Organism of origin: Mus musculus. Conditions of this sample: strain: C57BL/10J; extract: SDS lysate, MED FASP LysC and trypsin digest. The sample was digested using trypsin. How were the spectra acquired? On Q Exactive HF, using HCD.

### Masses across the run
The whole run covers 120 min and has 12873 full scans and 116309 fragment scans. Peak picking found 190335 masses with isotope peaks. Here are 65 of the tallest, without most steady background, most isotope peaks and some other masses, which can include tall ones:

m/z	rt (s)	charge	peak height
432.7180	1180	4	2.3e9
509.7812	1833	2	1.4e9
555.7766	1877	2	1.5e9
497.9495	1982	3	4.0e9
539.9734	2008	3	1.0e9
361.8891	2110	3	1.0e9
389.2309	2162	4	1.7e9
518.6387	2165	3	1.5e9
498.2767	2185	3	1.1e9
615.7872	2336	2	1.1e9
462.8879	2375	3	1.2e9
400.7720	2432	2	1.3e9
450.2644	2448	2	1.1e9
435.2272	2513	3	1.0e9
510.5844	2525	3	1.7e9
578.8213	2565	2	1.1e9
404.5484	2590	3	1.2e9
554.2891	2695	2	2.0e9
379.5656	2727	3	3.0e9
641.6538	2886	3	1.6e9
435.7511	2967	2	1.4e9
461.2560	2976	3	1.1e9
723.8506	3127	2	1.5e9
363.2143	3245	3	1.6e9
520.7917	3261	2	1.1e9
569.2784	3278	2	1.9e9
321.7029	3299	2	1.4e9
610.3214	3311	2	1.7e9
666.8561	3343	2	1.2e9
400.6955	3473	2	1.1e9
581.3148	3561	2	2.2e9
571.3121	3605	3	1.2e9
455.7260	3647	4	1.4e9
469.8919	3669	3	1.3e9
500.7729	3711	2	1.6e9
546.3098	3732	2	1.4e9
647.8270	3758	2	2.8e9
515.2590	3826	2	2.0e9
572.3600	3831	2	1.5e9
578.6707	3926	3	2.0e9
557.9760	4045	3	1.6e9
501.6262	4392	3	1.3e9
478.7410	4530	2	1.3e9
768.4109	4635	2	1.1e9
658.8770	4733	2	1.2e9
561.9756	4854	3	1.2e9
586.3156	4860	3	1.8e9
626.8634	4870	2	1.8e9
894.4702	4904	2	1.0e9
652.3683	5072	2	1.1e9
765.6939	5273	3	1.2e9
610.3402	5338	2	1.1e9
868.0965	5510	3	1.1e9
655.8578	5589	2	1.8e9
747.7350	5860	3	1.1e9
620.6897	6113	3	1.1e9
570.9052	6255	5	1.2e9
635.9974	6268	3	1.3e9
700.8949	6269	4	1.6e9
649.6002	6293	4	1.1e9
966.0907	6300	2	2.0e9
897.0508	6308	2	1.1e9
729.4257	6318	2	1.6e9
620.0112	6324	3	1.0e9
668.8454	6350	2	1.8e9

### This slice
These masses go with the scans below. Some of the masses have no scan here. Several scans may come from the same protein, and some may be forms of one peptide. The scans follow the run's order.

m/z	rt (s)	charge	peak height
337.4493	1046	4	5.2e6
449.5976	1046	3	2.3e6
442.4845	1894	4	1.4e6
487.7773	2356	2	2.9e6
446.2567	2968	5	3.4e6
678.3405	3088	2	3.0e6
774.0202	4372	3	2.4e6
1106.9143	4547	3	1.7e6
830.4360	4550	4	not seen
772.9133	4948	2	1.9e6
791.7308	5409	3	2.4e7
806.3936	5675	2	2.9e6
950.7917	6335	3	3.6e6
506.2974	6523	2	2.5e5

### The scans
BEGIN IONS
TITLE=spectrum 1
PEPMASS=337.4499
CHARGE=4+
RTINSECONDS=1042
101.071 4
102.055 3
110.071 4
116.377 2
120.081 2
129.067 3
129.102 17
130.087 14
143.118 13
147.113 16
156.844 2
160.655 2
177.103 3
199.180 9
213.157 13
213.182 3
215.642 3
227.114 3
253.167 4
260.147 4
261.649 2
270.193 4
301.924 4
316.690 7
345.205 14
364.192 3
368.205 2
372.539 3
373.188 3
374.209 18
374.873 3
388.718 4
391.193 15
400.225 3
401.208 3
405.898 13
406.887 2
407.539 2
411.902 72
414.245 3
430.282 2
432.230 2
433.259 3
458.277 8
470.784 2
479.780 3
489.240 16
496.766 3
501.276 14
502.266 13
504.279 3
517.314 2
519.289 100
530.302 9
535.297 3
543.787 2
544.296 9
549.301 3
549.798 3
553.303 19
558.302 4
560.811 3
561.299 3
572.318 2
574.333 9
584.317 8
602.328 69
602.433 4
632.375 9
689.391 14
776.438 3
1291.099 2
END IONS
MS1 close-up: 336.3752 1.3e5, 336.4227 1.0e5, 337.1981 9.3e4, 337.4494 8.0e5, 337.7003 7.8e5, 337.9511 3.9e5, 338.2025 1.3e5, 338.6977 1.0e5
Peptide: IIRTSSGISREK (high)
Protein: Protein FAM98B (Fam98b, Q80VD1)
Peaks accounted for:
  102.055 imm(E)
  129.102 y1-18
  130.087 y1-17
  147.113 y1
  199.180 a2
  260.147 y4^2+
  270.193 int IR
  316.690 y5^2+
  345.205 y6^2+
  374.209 y10^3+
  388.718 y7^2+
  411.902 y11^3+
  414.245 y3-18
  432.230 y8^2+
  501.276 y4-18
  502.266 y4-17
  519.289 y4
  560.811 y10^2+
  632.375 y5
  689.391 y6
  776.438 y7

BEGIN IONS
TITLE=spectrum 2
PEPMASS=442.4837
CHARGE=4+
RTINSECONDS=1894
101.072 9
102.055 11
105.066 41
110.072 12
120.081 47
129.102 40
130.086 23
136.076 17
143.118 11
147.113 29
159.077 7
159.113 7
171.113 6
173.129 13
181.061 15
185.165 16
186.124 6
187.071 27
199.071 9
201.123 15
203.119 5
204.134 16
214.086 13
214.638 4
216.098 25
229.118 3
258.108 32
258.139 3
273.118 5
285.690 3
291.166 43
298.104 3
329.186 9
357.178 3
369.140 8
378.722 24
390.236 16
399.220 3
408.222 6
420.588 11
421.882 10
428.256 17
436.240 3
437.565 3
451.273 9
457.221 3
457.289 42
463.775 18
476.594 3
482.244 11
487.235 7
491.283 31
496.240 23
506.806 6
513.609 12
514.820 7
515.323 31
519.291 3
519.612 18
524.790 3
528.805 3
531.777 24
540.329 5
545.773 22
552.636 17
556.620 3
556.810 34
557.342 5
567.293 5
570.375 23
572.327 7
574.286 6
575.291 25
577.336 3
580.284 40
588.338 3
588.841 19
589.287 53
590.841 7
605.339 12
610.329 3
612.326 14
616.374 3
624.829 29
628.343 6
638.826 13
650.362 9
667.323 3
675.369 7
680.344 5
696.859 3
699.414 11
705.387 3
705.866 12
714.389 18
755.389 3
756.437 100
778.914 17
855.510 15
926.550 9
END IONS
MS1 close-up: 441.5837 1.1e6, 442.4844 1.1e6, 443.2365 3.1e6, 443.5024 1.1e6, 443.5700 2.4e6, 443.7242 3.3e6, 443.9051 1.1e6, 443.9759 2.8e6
Peptide: GRGENYRGTVSVTVSGK (high)
Protein: Plasminogen (Plg, P20918)
Peaks accounted for:
  102.055 imm(E)
  129.102 y1-18
  130.086 y1-17
  136.076 imm(Y)
  147.113 y1
  186.124 y2-18
  204.134 y2
  291.166 y3
  390.236 y4
  487.235 b9-18^2+
  491.283 y5
  496.240 b9^2+
  545.773 b10^2+
  580.284 b11-18^2+
  589.287 b11^2+
  638.826 b12^2+
  675.369 y13-18^2+
  680.344 b13-18^2+

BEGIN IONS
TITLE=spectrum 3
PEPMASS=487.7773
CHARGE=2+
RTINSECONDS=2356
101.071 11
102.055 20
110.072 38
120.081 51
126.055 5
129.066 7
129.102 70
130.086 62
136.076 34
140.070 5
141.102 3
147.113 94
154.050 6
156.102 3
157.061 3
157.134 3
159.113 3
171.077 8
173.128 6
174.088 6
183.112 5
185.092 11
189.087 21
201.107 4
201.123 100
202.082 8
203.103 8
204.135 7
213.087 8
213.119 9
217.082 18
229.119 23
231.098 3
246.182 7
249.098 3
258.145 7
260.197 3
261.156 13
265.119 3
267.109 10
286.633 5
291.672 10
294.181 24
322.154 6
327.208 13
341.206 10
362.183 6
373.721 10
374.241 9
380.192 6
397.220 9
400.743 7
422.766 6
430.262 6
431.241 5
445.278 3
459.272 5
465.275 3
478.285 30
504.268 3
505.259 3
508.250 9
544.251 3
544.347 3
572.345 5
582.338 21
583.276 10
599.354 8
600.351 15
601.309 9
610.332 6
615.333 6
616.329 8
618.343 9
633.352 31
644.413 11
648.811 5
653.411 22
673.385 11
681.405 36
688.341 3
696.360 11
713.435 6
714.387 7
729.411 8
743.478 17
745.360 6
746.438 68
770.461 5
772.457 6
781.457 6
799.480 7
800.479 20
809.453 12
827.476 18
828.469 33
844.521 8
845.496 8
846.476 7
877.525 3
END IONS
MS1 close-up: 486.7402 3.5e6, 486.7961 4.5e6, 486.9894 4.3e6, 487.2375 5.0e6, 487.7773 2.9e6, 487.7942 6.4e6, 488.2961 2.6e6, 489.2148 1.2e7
Peptide: DILCRVQK (low)
Protein: Protein FAM98B (Fam98b, Q80VD1), if the peptide is right
Peaks accounted for:
  101.071 imm(Q)
  129.102 y1-18
  130.086 y1-17
  147.113 y1
  201.123 a2
  229.119 b2
  258.145 y2-17
  373.721 y6^2+
  374.241 y3
  430.262 y7^2+
  601.309 b5
  616.329 y5-17
  633.352 y5
  729.411 y6-17
  746.438 y6
Likely interfering peptide: NSVEVALNK [z=2] - b2 202.082, y2 261.156, y4 445.278, y5 544.347, y6 673.385, y7 772.457

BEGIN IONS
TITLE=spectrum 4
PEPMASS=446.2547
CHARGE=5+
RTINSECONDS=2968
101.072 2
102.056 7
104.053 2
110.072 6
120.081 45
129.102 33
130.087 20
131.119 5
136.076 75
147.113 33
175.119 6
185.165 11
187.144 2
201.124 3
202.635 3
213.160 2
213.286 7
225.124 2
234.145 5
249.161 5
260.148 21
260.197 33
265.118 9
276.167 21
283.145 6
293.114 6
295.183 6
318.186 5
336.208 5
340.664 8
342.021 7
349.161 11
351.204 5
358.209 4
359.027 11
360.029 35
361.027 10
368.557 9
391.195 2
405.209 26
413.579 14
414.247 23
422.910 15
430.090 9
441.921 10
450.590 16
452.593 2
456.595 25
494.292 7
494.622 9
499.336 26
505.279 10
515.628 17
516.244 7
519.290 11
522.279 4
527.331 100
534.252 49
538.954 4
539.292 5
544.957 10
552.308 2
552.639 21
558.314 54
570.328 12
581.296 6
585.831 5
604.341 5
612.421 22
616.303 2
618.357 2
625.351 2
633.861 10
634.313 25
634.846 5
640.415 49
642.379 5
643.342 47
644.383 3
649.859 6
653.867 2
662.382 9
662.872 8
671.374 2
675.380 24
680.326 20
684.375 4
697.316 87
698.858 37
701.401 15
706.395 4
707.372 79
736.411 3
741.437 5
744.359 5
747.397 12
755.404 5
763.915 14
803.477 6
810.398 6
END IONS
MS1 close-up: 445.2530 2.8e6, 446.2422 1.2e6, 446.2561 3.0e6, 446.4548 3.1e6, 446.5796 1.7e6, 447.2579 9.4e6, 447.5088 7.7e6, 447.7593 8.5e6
Peptide: not identified
Several fragments fit a peptide of similar m/z: RISGLIYEETR [z=3] - y1 175.119, y2 276.167, y3 405.209, b4 414.247, b5 527.331, y4 534.252, b6 640.415, y5 697.316, b7 803.477, y6 810.398

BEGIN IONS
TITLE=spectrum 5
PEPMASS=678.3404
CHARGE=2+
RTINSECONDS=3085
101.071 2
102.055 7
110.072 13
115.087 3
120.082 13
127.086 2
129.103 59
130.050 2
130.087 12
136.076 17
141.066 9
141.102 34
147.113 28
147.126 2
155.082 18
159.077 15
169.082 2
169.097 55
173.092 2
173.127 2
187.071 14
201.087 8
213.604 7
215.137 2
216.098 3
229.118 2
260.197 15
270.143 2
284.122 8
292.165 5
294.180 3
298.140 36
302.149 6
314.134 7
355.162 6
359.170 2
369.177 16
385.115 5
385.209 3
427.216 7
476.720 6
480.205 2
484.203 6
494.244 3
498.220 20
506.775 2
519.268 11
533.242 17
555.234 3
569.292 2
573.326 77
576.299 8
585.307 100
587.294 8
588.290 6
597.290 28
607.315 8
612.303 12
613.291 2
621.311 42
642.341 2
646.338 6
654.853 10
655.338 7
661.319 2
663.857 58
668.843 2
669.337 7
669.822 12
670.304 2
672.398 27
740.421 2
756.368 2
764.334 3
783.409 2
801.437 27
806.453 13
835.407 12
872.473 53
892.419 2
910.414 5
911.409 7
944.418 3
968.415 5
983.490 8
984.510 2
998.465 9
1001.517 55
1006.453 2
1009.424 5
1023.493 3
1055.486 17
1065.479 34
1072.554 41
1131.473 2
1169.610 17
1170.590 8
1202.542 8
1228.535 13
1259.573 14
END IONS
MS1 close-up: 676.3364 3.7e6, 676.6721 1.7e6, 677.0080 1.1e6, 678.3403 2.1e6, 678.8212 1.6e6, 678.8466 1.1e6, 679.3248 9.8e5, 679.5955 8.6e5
Peptide: GEPAEAEVPSEIK (high)
Protein: FK506-binding protein 15 (Fkbp15, Q6P9Q6)
Peaks accounted for:
  102.055 imm(E)
  129.103 y1-18
  130.087 y1-17
  141.102 int PA-28
  147.113 y1
  159.077 a2
  169.097 int PA
  173.092 int AE-28
  187.071 b2
  201.087 int AE
  229.118 int EV
  260.197 y2
  284.122 b3
  298.140 int EPA
  314.134 int PSE
  355.162 b4
  369.177 int PAEA
  427.216 int PSEI
  484.203 b5
  498.220 int PAEAE
  573.326 y5
  576.299 y11-18^2+
  585.307 y11^2+
  597.290 int PAEAEV
  669.337 precursor-18^2+
  669.822 precursor-17^2+
  672.398 y6
  801.437 y7
  872.473 y8
  1001.517 y9
  1072.554 y10
  1169.610 y11

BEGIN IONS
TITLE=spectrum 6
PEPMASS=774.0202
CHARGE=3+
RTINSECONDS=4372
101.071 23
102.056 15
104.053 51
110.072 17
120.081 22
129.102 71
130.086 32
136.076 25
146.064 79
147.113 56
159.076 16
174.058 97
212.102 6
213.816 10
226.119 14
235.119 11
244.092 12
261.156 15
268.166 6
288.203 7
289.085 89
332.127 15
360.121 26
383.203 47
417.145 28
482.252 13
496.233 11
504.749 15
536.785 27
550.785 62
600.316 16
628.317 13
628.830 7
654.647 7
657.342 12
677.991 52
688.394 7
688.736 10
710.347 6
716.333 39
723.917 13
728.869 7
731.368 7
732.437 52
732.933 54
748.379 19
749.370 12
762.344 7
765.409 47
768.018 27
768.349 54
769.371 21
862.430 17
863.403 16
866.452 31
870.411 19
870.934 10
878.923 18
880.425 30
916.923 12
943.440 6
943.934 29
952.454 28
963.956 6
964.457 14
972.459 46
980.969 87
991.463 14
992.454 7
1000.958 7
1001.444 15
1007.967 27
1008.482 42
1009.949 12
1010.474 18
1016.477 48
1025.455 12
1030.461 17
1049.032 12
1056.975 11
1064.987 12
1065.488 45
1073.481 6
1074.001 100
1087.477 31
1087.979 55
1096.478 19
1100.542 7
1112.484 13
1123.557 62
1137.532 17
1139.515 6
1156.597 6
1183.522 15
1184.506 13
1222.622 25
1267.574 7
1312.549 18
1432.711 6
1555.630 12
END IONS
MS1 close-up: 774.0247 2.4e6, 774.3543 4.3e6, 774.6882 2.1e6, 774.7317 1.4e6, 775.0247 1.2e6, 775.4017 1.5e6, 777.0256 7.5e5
Peptide: [Acetyl]-MDAGFFRGTSAEQDNRFSNK (high)
Protein: Serine/arginine repetitive matrix protein 1 (Srrm1, Q52KI8)
Peaks accounted for:
  101.071 imm(Q)
  102.056 imm(E)
  104.053 imm(M)
  120.081 imm(F)
  129.102 y1-18
  130.086 y1-17
  146.064 a1
  147.113 y1
  159.076 int GT
  174.058 b1
  244.092 int QD
  261.156 y2
  289.085 b2
  332.127 a3
  360.121 b3
  383.203 y6^2+
  417.145 b4
  496.233 y8-17^2+
  504.749 y8^2+
  677.991 y18^3+
  716.333 y19^3+
  748.379 y6-17
  765.409 y6
  768.018 precursor-18^3+
  768.349 precursor-17^3+
  862.430 y7-18
  863.403 y7-17
  870.411 y15-17^2+
  878.923 y15^2+
  880.425 y7
  943.440 y16-18^2+
  943.934 y16-17^2+
  952.454 y16^2+
  972.459 y17-17^2+
  980.969 y17^2+
  991.463 y8-17
  1007.967 y18-17^2+
  1008.482 y8
  1016.477 y18^2+
  1025.455 b9
  1030.461 b18^2+
  1064.987 y19-18^2+
  1065.488 y19-17^2+
  1074.001 y19^2+
  1087.477 b19^2+
  1087.979 b19^2+ iso1
  1112.484 b10
  1137.532 y9
  1183.522 b11
  1312.549 b12
  1555.630 b14

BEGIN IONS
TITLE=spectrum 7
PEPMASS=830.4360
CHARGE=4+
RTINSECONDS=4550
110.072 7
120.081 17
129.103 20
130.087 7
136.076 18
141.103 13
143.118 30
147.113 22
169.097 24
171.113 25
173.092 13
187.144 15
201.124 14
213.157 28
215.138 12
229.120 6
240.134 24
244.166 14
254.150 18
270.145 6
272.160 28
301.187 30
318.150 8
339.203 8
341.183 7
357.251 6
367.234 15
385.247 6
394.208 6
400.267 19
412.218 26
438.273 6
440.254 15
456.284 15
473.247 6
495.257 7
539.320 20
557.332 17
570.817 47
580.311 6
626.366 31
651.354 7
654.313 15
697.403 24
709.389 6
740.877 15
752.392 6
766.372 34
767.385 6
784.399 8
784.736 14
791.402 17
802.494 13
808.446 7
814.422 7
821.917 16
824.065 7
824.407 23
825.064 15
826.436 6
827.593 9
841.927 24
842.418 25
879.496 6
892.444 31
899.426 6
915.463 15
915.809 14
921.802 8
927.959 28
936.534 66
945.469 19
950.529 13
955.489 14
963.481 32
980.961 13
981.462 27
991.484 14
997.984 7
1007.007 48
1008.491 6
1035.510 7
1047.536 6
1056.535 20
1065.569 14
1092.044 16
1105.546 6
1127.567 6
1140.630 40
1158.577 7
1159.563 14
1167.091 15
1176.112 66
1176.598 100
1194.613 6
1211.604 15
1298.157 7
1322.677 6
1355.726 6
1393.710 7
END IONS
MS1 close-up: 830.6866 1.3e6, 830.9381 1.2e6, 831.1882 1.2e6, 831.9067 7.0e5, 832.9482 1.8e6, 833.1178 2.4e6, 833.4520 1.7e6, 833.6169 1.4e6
Peptide: AVTIATPATAAPAAVSAATTTSAQEEPAAAPEPRK (high)
Protein: Serine/arginine repetitive matrix protein 1 (Srrm1, Q52KI8)
Peaks accounted for:
  129.103 y1-18
  130.087 y1-17
  141.103 int PA-28
  143.118 a2
  147.113 y1
  169.097 int PA
  171.113 b2
  173.092 int AT
  187.144 int TI-28
  201.124 int VT
  215.138 int TI
  240.134 int AAP
  244.166 a3
  254.150 b3-18
  270.145 int ATP
  272.160 b3
  339.203 int PAAV
  341.183 int ATPA
  357.251 a4
  367.234 b4-18
  385.247 b4
  400.267 y3
  412.218 int PATAA
  438.273 b5-18
  456.284 b5
  539.320 b6-18
  557.332 b6
  626.366 y5
  697.403 y6
  740.877 y14^2+
  784.399 y24^3+
  784.736 y24^3+ iso1
  791.402 y15^2+
  808.446 b9-18
  841.927 y16^2+
  879.496 b10-18
  892.444 y17^2+
  927.959 y18^2+
  936.534 y9
  950.529 b11-18
  963.481 y19^2+
  997.984 y20-18^2+
  1007.007 y20^2+
  1047.536 y21-18^2+
  1056.535 y21^2+
  1065.569 y10
  1092.044 y22^2+
  1127.567 y23^2+
  1167.091 y24-18^2+
  1176.112 y24^2+
  1176.598 y11-18
  1194.613 y11
  1211.604 y25^2+
  1322.677 y12
  1393.710 y13

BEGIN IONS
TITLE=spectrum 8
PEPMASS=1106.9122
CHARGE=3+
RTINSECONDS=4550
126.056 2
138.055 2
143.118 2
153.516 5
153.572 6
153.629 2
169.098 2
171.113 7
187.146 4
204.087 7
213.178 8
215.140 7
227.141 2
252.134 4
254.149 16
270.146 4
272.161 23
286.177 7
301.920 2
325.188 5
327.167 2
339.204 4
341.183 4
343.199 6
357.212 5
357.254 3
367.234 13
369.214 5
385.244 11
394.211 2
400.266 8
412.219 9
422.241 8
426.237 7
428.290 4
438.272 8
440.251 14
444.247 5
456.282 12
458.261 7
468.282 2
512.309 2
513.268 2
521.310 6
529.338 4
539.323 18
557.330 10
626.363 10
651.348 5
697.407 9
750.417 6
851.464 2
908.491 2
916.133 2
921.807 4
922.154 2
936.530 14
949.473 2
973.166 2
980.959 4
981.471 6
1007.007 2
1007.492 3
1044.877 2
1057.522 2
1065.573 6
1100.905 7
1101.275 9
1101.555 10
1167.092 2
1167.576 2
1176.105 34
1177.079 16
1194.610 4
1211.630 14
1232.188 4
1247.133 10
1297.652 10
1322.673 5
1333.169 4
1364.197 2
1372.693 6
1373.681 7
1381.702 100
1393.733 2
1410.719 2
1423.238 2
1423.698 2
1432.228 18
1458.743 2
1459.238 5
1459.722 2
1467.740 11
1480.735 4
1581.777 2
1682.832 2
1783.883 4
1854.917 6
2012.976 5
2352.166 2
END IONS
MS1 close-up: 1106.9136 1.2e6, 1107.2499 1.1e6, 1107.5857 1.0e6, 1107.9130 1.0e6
The same neutral mass as scan 7, in a different charge state and at about the same time. The peaks in common include that scan's y5, y6, y9, y11, y12, y20^2+, y24^2+ and y25^2+.
Peptide: AVTIATPATAAPAAVSAATTTSAQEEPAAAPEPRK (high)
Protein: Serine/arginine repetitive matrix protein 1 (Srrm1, Q52KI8)
Peaks accounted for:
  143.118 a2
  169.098 int PA
  171.113 b2
  187.146 int TI-28
  215.140 int TI
  252.134 int ATP-18
  254.149 b3-18
  270.146 int ATP
  272.161 b3
  286.177 int TIA
  339.204 int PAAV
  341.183 int ATPA
  367.234 b4-18
  385.244 b4
  400.266 y3
  412.219 int PATAA
  426.237 int PAAVS
  438.272 b5-18
  456.282 b5
  529.338 a6
  539.323 b6-18
  557.330 b6
  626.363 y5
  697.407 y6
  750.417 y7-18
  936.530 y9
  1007.007 y20^2+
  1100.905 precursor-18^3+
  1167.092 y24-18^2+
  1167.576 y24-17^2+
  1176.105 y24^2+
  1194.610 y11
  1211.630 y25^2+
  1247.133 y26^2+
  1297.652 y27^2+
  1322.673 y12
  1333.169 y28^2+
  1372.693 y29-18^2+
  1381.702 y29^2+
  1423.238 y30-18^2+
  1423.698 y30-17^2+
  1432.228 y30^2+
  1458.743 y31-18^2+
  1459.238 y31-17^2+
  1467.740 y31^2+
  1480.735 y14
  1581.777 y15
  1682.832 y16
  1783.883 y17
  1854.917 y18
  2012.976 y20

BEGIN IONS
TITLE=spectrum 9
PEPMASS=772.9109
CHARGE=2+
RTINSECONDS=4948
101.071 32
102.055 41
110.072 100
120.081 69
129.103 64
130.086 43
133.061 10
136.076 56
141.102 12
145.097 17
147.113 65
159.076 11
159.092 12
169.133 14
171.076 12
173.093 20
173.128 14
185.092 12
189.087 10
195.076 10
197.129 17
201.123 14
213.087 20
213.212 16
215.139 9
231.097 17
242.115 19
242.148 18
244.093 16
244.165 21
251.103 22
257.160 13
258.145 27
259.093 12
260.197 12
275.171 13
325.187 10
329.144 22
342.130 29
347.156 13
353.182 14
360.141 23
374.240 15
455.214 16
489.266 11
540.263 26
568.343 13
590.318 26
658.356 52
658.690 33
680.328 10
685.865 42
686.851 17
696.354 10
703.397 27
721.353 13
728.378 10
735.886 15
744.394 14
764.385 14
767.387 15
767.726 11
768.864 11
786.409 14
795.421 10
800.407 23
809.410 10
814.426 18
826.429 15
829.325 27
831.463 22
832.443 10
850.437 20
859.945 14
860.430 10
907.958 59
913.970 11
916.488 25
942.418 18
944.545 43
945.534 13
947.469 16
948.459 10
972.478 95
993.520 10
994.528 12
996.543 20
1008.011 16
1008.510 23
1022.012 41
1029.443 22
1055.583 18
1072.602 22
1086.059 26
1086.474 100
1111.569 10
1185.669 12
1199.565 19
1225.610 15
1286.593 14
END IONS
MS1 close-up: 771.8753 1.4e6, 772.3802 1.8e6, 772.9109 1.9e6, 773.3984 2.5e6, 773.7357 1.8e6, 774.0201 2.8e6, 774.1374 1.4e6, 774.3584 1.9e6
Peptide: ETELQLQLTDNLK (high)
Protein: FK506-binding protein 15 (Fkbp15, Q6P9Q6)
Peaks accounted for:
  101.071 imm(Q)
  102.055 a1
  129.103 y1-18
  130.086 y1-17
  147.113 y1
  213.087 b2-18
  231.097 b2
  260.197 y2
  342.130 b3-18
  360.141 b3
  374.240 y3
  455.214 b4-18
  489.266 y4
  590.318 y5
  696.354 b6-18
  703.397 y6
  814.426 y7-17
  831.463 y7
  944.545 y8
  1055.583 y9-17
  1072.602 y9
  1185.669 y10

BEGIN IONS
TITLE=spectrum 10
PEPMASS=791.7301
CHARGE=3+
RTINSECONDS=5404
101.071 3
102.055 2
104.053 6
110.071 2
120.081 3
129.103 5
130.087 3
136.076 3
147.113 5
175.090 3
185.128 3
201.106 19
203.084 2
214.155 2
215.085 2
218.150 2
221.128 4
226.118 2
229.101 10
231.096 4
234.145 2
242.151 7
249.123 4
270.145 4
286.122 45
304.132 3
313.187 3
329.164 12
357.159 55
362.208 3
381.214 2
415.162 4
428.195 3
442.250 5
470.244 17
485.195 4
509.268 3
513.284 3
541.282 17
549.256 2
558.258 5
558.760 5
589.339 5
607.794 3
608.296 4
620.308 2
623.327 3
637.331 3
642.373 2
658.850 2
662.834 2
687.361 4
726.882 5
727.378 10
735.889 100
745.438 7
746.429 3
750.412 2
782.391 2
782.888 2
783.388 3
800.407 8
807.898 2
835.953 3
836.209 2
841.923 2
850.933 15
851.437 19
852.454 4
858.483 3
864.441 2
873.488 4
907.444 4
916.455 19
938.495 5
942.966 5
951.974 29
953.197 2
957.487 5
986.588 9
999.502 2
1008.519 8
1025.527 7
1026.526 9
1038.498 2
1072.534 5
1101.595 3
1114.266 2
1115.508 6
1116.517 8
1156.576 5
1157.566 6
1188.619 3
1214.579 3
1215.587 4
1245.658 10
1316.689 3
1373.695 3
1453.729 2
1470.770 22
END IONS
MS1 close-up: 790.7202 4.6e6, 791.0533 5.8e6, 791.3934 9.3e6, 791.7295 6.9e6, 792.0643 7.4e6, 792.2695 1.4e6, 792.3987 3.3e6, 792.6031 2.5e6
Peptide: no confident match

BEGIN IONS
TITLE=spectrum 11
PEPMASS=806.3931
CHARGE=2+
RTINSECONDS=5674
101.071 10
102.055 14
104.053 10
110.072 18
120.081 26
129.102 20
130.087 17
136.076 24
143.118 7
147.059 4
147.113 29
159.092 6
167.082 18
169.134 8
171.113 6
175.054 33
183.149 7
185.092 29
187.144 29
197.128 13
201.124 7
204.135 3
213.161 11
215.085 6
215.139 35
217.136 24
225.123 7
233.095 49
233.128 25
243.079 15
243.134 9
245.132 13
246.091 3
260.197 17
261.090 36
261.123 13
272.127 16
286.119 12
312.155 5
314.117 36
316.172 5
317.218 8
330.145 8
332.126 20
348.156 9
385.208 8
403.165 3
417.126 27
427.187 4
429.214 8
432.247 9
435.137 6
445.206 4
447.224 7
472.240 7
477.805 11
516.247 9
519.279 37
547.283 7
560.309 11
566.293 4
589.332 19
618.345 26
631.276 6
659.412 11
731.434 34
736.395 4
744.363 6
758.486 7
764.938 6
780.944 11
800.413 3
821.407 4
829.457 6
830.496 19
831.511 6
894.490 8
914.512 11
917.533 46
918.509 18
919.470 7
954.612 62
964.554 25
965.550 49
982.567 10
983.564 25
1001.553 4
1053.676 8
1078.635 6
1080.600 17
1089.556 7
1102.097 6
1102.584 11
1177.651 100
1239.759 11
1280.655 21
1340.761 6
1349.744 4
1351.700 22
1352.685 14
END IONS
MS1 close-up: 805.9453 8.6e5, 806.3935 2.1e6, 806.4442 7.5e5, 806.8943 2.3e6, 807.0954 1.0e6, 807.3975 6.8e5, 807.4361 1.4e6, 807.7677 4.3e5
Peptide: EMACPYSVLVSGDIK (high)
Protein: Protein FAM98B (Fam98b, Q80VD1)
Peaks accounted for:
  102.055 a1
  104.053 imm(M)
  129.102 y1-18
  130.087 y1-17
  136.076 imm(Y)
  147.059 int AC-28
  147.113 y1
  175.054 int AC
  213.161 int VL
  233.095 a2
  233.128 int PY-28
  243.079 b2-18
  260.197 y2
  261.090 b2
  261.123 int PY
  314.117 b3-18
  330.145 int PYS-18
  332.126 b3
  348.156 int PYS
  417.126 b4-18
  432.247 y4
  435.137 b4
  447.224 int PYSV
  519.279 y5
  560.309 int PYSVL
  589.332 y11^2+
  618.345 y6
  731.434 y7
  830.496 y8
  917.533 y9
  1080.600 y10
  1177.651 y11
  1280.655 y12
  1351.700 y13

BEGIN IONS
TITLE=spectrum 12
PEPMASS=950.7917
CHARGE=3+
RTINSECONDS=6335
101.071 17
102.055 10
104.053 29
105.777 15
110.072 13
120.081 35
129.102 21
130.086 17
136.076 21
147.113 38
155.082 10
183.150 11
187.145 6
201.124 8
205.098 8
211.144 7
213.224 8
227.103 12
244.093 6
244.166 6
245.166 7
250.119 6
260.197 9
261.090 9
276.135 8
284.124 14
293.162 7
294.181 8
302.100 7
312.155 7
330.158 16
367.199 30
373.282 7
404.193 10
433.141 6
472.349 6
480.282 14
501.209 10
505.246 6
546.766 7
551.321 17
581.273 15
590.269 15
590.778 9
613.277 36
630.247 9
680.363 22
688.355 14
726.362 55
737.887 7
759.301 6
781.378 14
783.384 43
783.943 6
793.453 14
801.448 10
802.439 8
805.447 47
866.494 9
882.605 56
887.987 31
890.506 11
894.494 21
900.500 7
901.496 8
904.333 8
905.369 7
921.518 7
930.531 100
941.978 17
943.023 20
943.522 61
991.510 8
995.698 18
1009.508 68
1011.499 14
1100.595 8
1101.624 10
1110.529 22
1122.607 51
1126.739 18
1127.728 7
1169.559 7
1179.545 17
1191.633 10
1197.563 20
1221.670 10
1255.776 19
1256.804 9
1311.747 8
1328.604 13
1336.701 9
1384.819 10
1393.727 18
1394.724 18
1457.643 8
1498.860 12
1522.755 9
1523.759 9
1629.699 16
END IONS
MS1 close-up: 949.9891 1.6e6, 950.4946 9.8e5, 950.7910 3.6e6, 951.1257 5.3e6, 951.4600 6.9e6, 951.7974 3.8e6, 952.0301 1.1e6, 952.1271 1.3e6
Peptide: [Acetyl]-MRGPELGPETSMEGDVLDTLEALGYK (high)
Protein: Protein FAM98B (Fam98b, Q80VD1)
Peaks accounted for:
  102.055 imm(E)
  104.053 imm(M)
  129.102 y1-18
  130.086 y1-17
  136.076 imm(Y)
  147.113 y1
  155.082 int GP
  227.103 int PE
  261.090 int ME
  284.124 int GPE
  302.100 int EGD
  330.158 b2
  367.199 y3
  433.141 int MEGD
  480.282 y4
  505.246 b9^2+
  546.766 b10-18^2+
  551.321 y5
  590.778 b11-17^2+
  613.277 b5
  680.363 y6
  688.355 y13-18^2+
  726.362 b6
  783.384 b7
  793.453 y7
  894.494 y8
  991.510 y9-18
  1110.529 b10
  1122.607 y10
  1169.559 a11
  1179.545 b11-18
  1197.563 b11
  1221.670 y11
  1328.604 b12
  1336.701 y12
  1393.727 y13
  1394.724 y13 iso1
  1457.643 b13
  1522.755 y14
  1523.759 y14 iso1
  1629.699 b15

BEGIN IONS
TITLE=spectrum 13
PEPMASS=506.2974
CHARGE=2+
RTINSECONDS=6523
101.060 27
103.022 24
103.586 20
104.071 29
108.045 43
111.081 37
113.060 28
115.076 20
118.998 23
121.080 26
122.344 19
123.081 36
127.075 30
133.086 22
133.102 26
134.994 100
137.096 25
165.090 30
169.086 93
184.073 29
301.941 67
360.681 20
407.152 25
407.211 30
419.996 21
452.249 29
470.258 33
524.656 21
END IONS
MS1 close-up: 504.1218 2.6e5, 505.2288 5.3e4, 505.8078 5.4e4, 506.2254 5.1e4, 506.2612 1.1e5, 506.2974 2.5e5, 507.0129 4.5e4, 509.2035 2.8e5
Peptide: [Gln->pyro-Glu]-QINIQLATK (low)
Protein: Voltage-gated hydrogen channel 1 (Hvcn1, Q3U2S8), if the peptide is right
Peaks accounted for:
  452.249 b4

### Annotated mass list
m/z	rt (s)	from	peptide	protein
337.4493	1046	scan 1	IIRTSSGISREK	Fam98b
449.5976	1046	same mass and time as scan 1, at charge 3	IIRTSSGISREK	Fam98b
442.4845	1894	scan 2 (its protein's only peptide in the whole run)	GRGENYRGTVSVTVSGK	Plg (rests on one peptide)
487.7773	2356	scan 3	DILCRVQK (uncertain)	Fam98b, if the peptide is right
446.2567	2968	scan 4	not assigned	-
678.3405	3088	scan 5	GEPAEAEVPSEIK	Fkbp15
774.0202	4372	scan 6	[Acetyl]-MDAGFFRGTSAEQDNRFSNK	Srrm1
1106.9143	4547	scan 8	AVTIATPATAAPAAVSAATTTSAQEEPAAAPEPRK	Srrm1
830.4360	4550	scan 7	AVTIATPATAAPAAVSAATTTSAQEEPAAAPEPRK	Srrm1
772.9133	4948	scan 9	ETELQLQLTDNLK	Fkbp15
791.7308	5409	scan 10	not assigned	-
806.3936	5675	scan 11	EMACPYSVLVSGDIK	Fam98b
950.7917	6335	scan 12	[Acetyl]-MRGPELGPETSMEGDVLDTLEALGYK	Fam98b
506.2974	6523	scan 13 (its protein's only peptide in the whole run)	[Gln->pyro-Glu]-QINIQLATK (uncertain)	Hvcn1, if the peptide is right (rests on one peptide)

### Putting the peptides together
- Scans 1, 11 and 12: 3 peptides of Protein FAM98B (Fam98b, Q80VD1). These scans cover residues 1-26, 90-104 and 281-292 of its 429 residues. Scan 3 may belong here too.
- Scans 5 and 9: 2 peptides of FK506-binding protein 15 (Fkbp15, Q6P9Q6). These scans cover residues 664-676 and 1003-1015 of its 1216 residues.
- Scans 6, 7 and 8: 2 peptides of Serine/arginine repetitive matrix protein 1 (Srrm1, Q52KI8). These scans cover residues 1-20 and 877-911 of its 946 residues.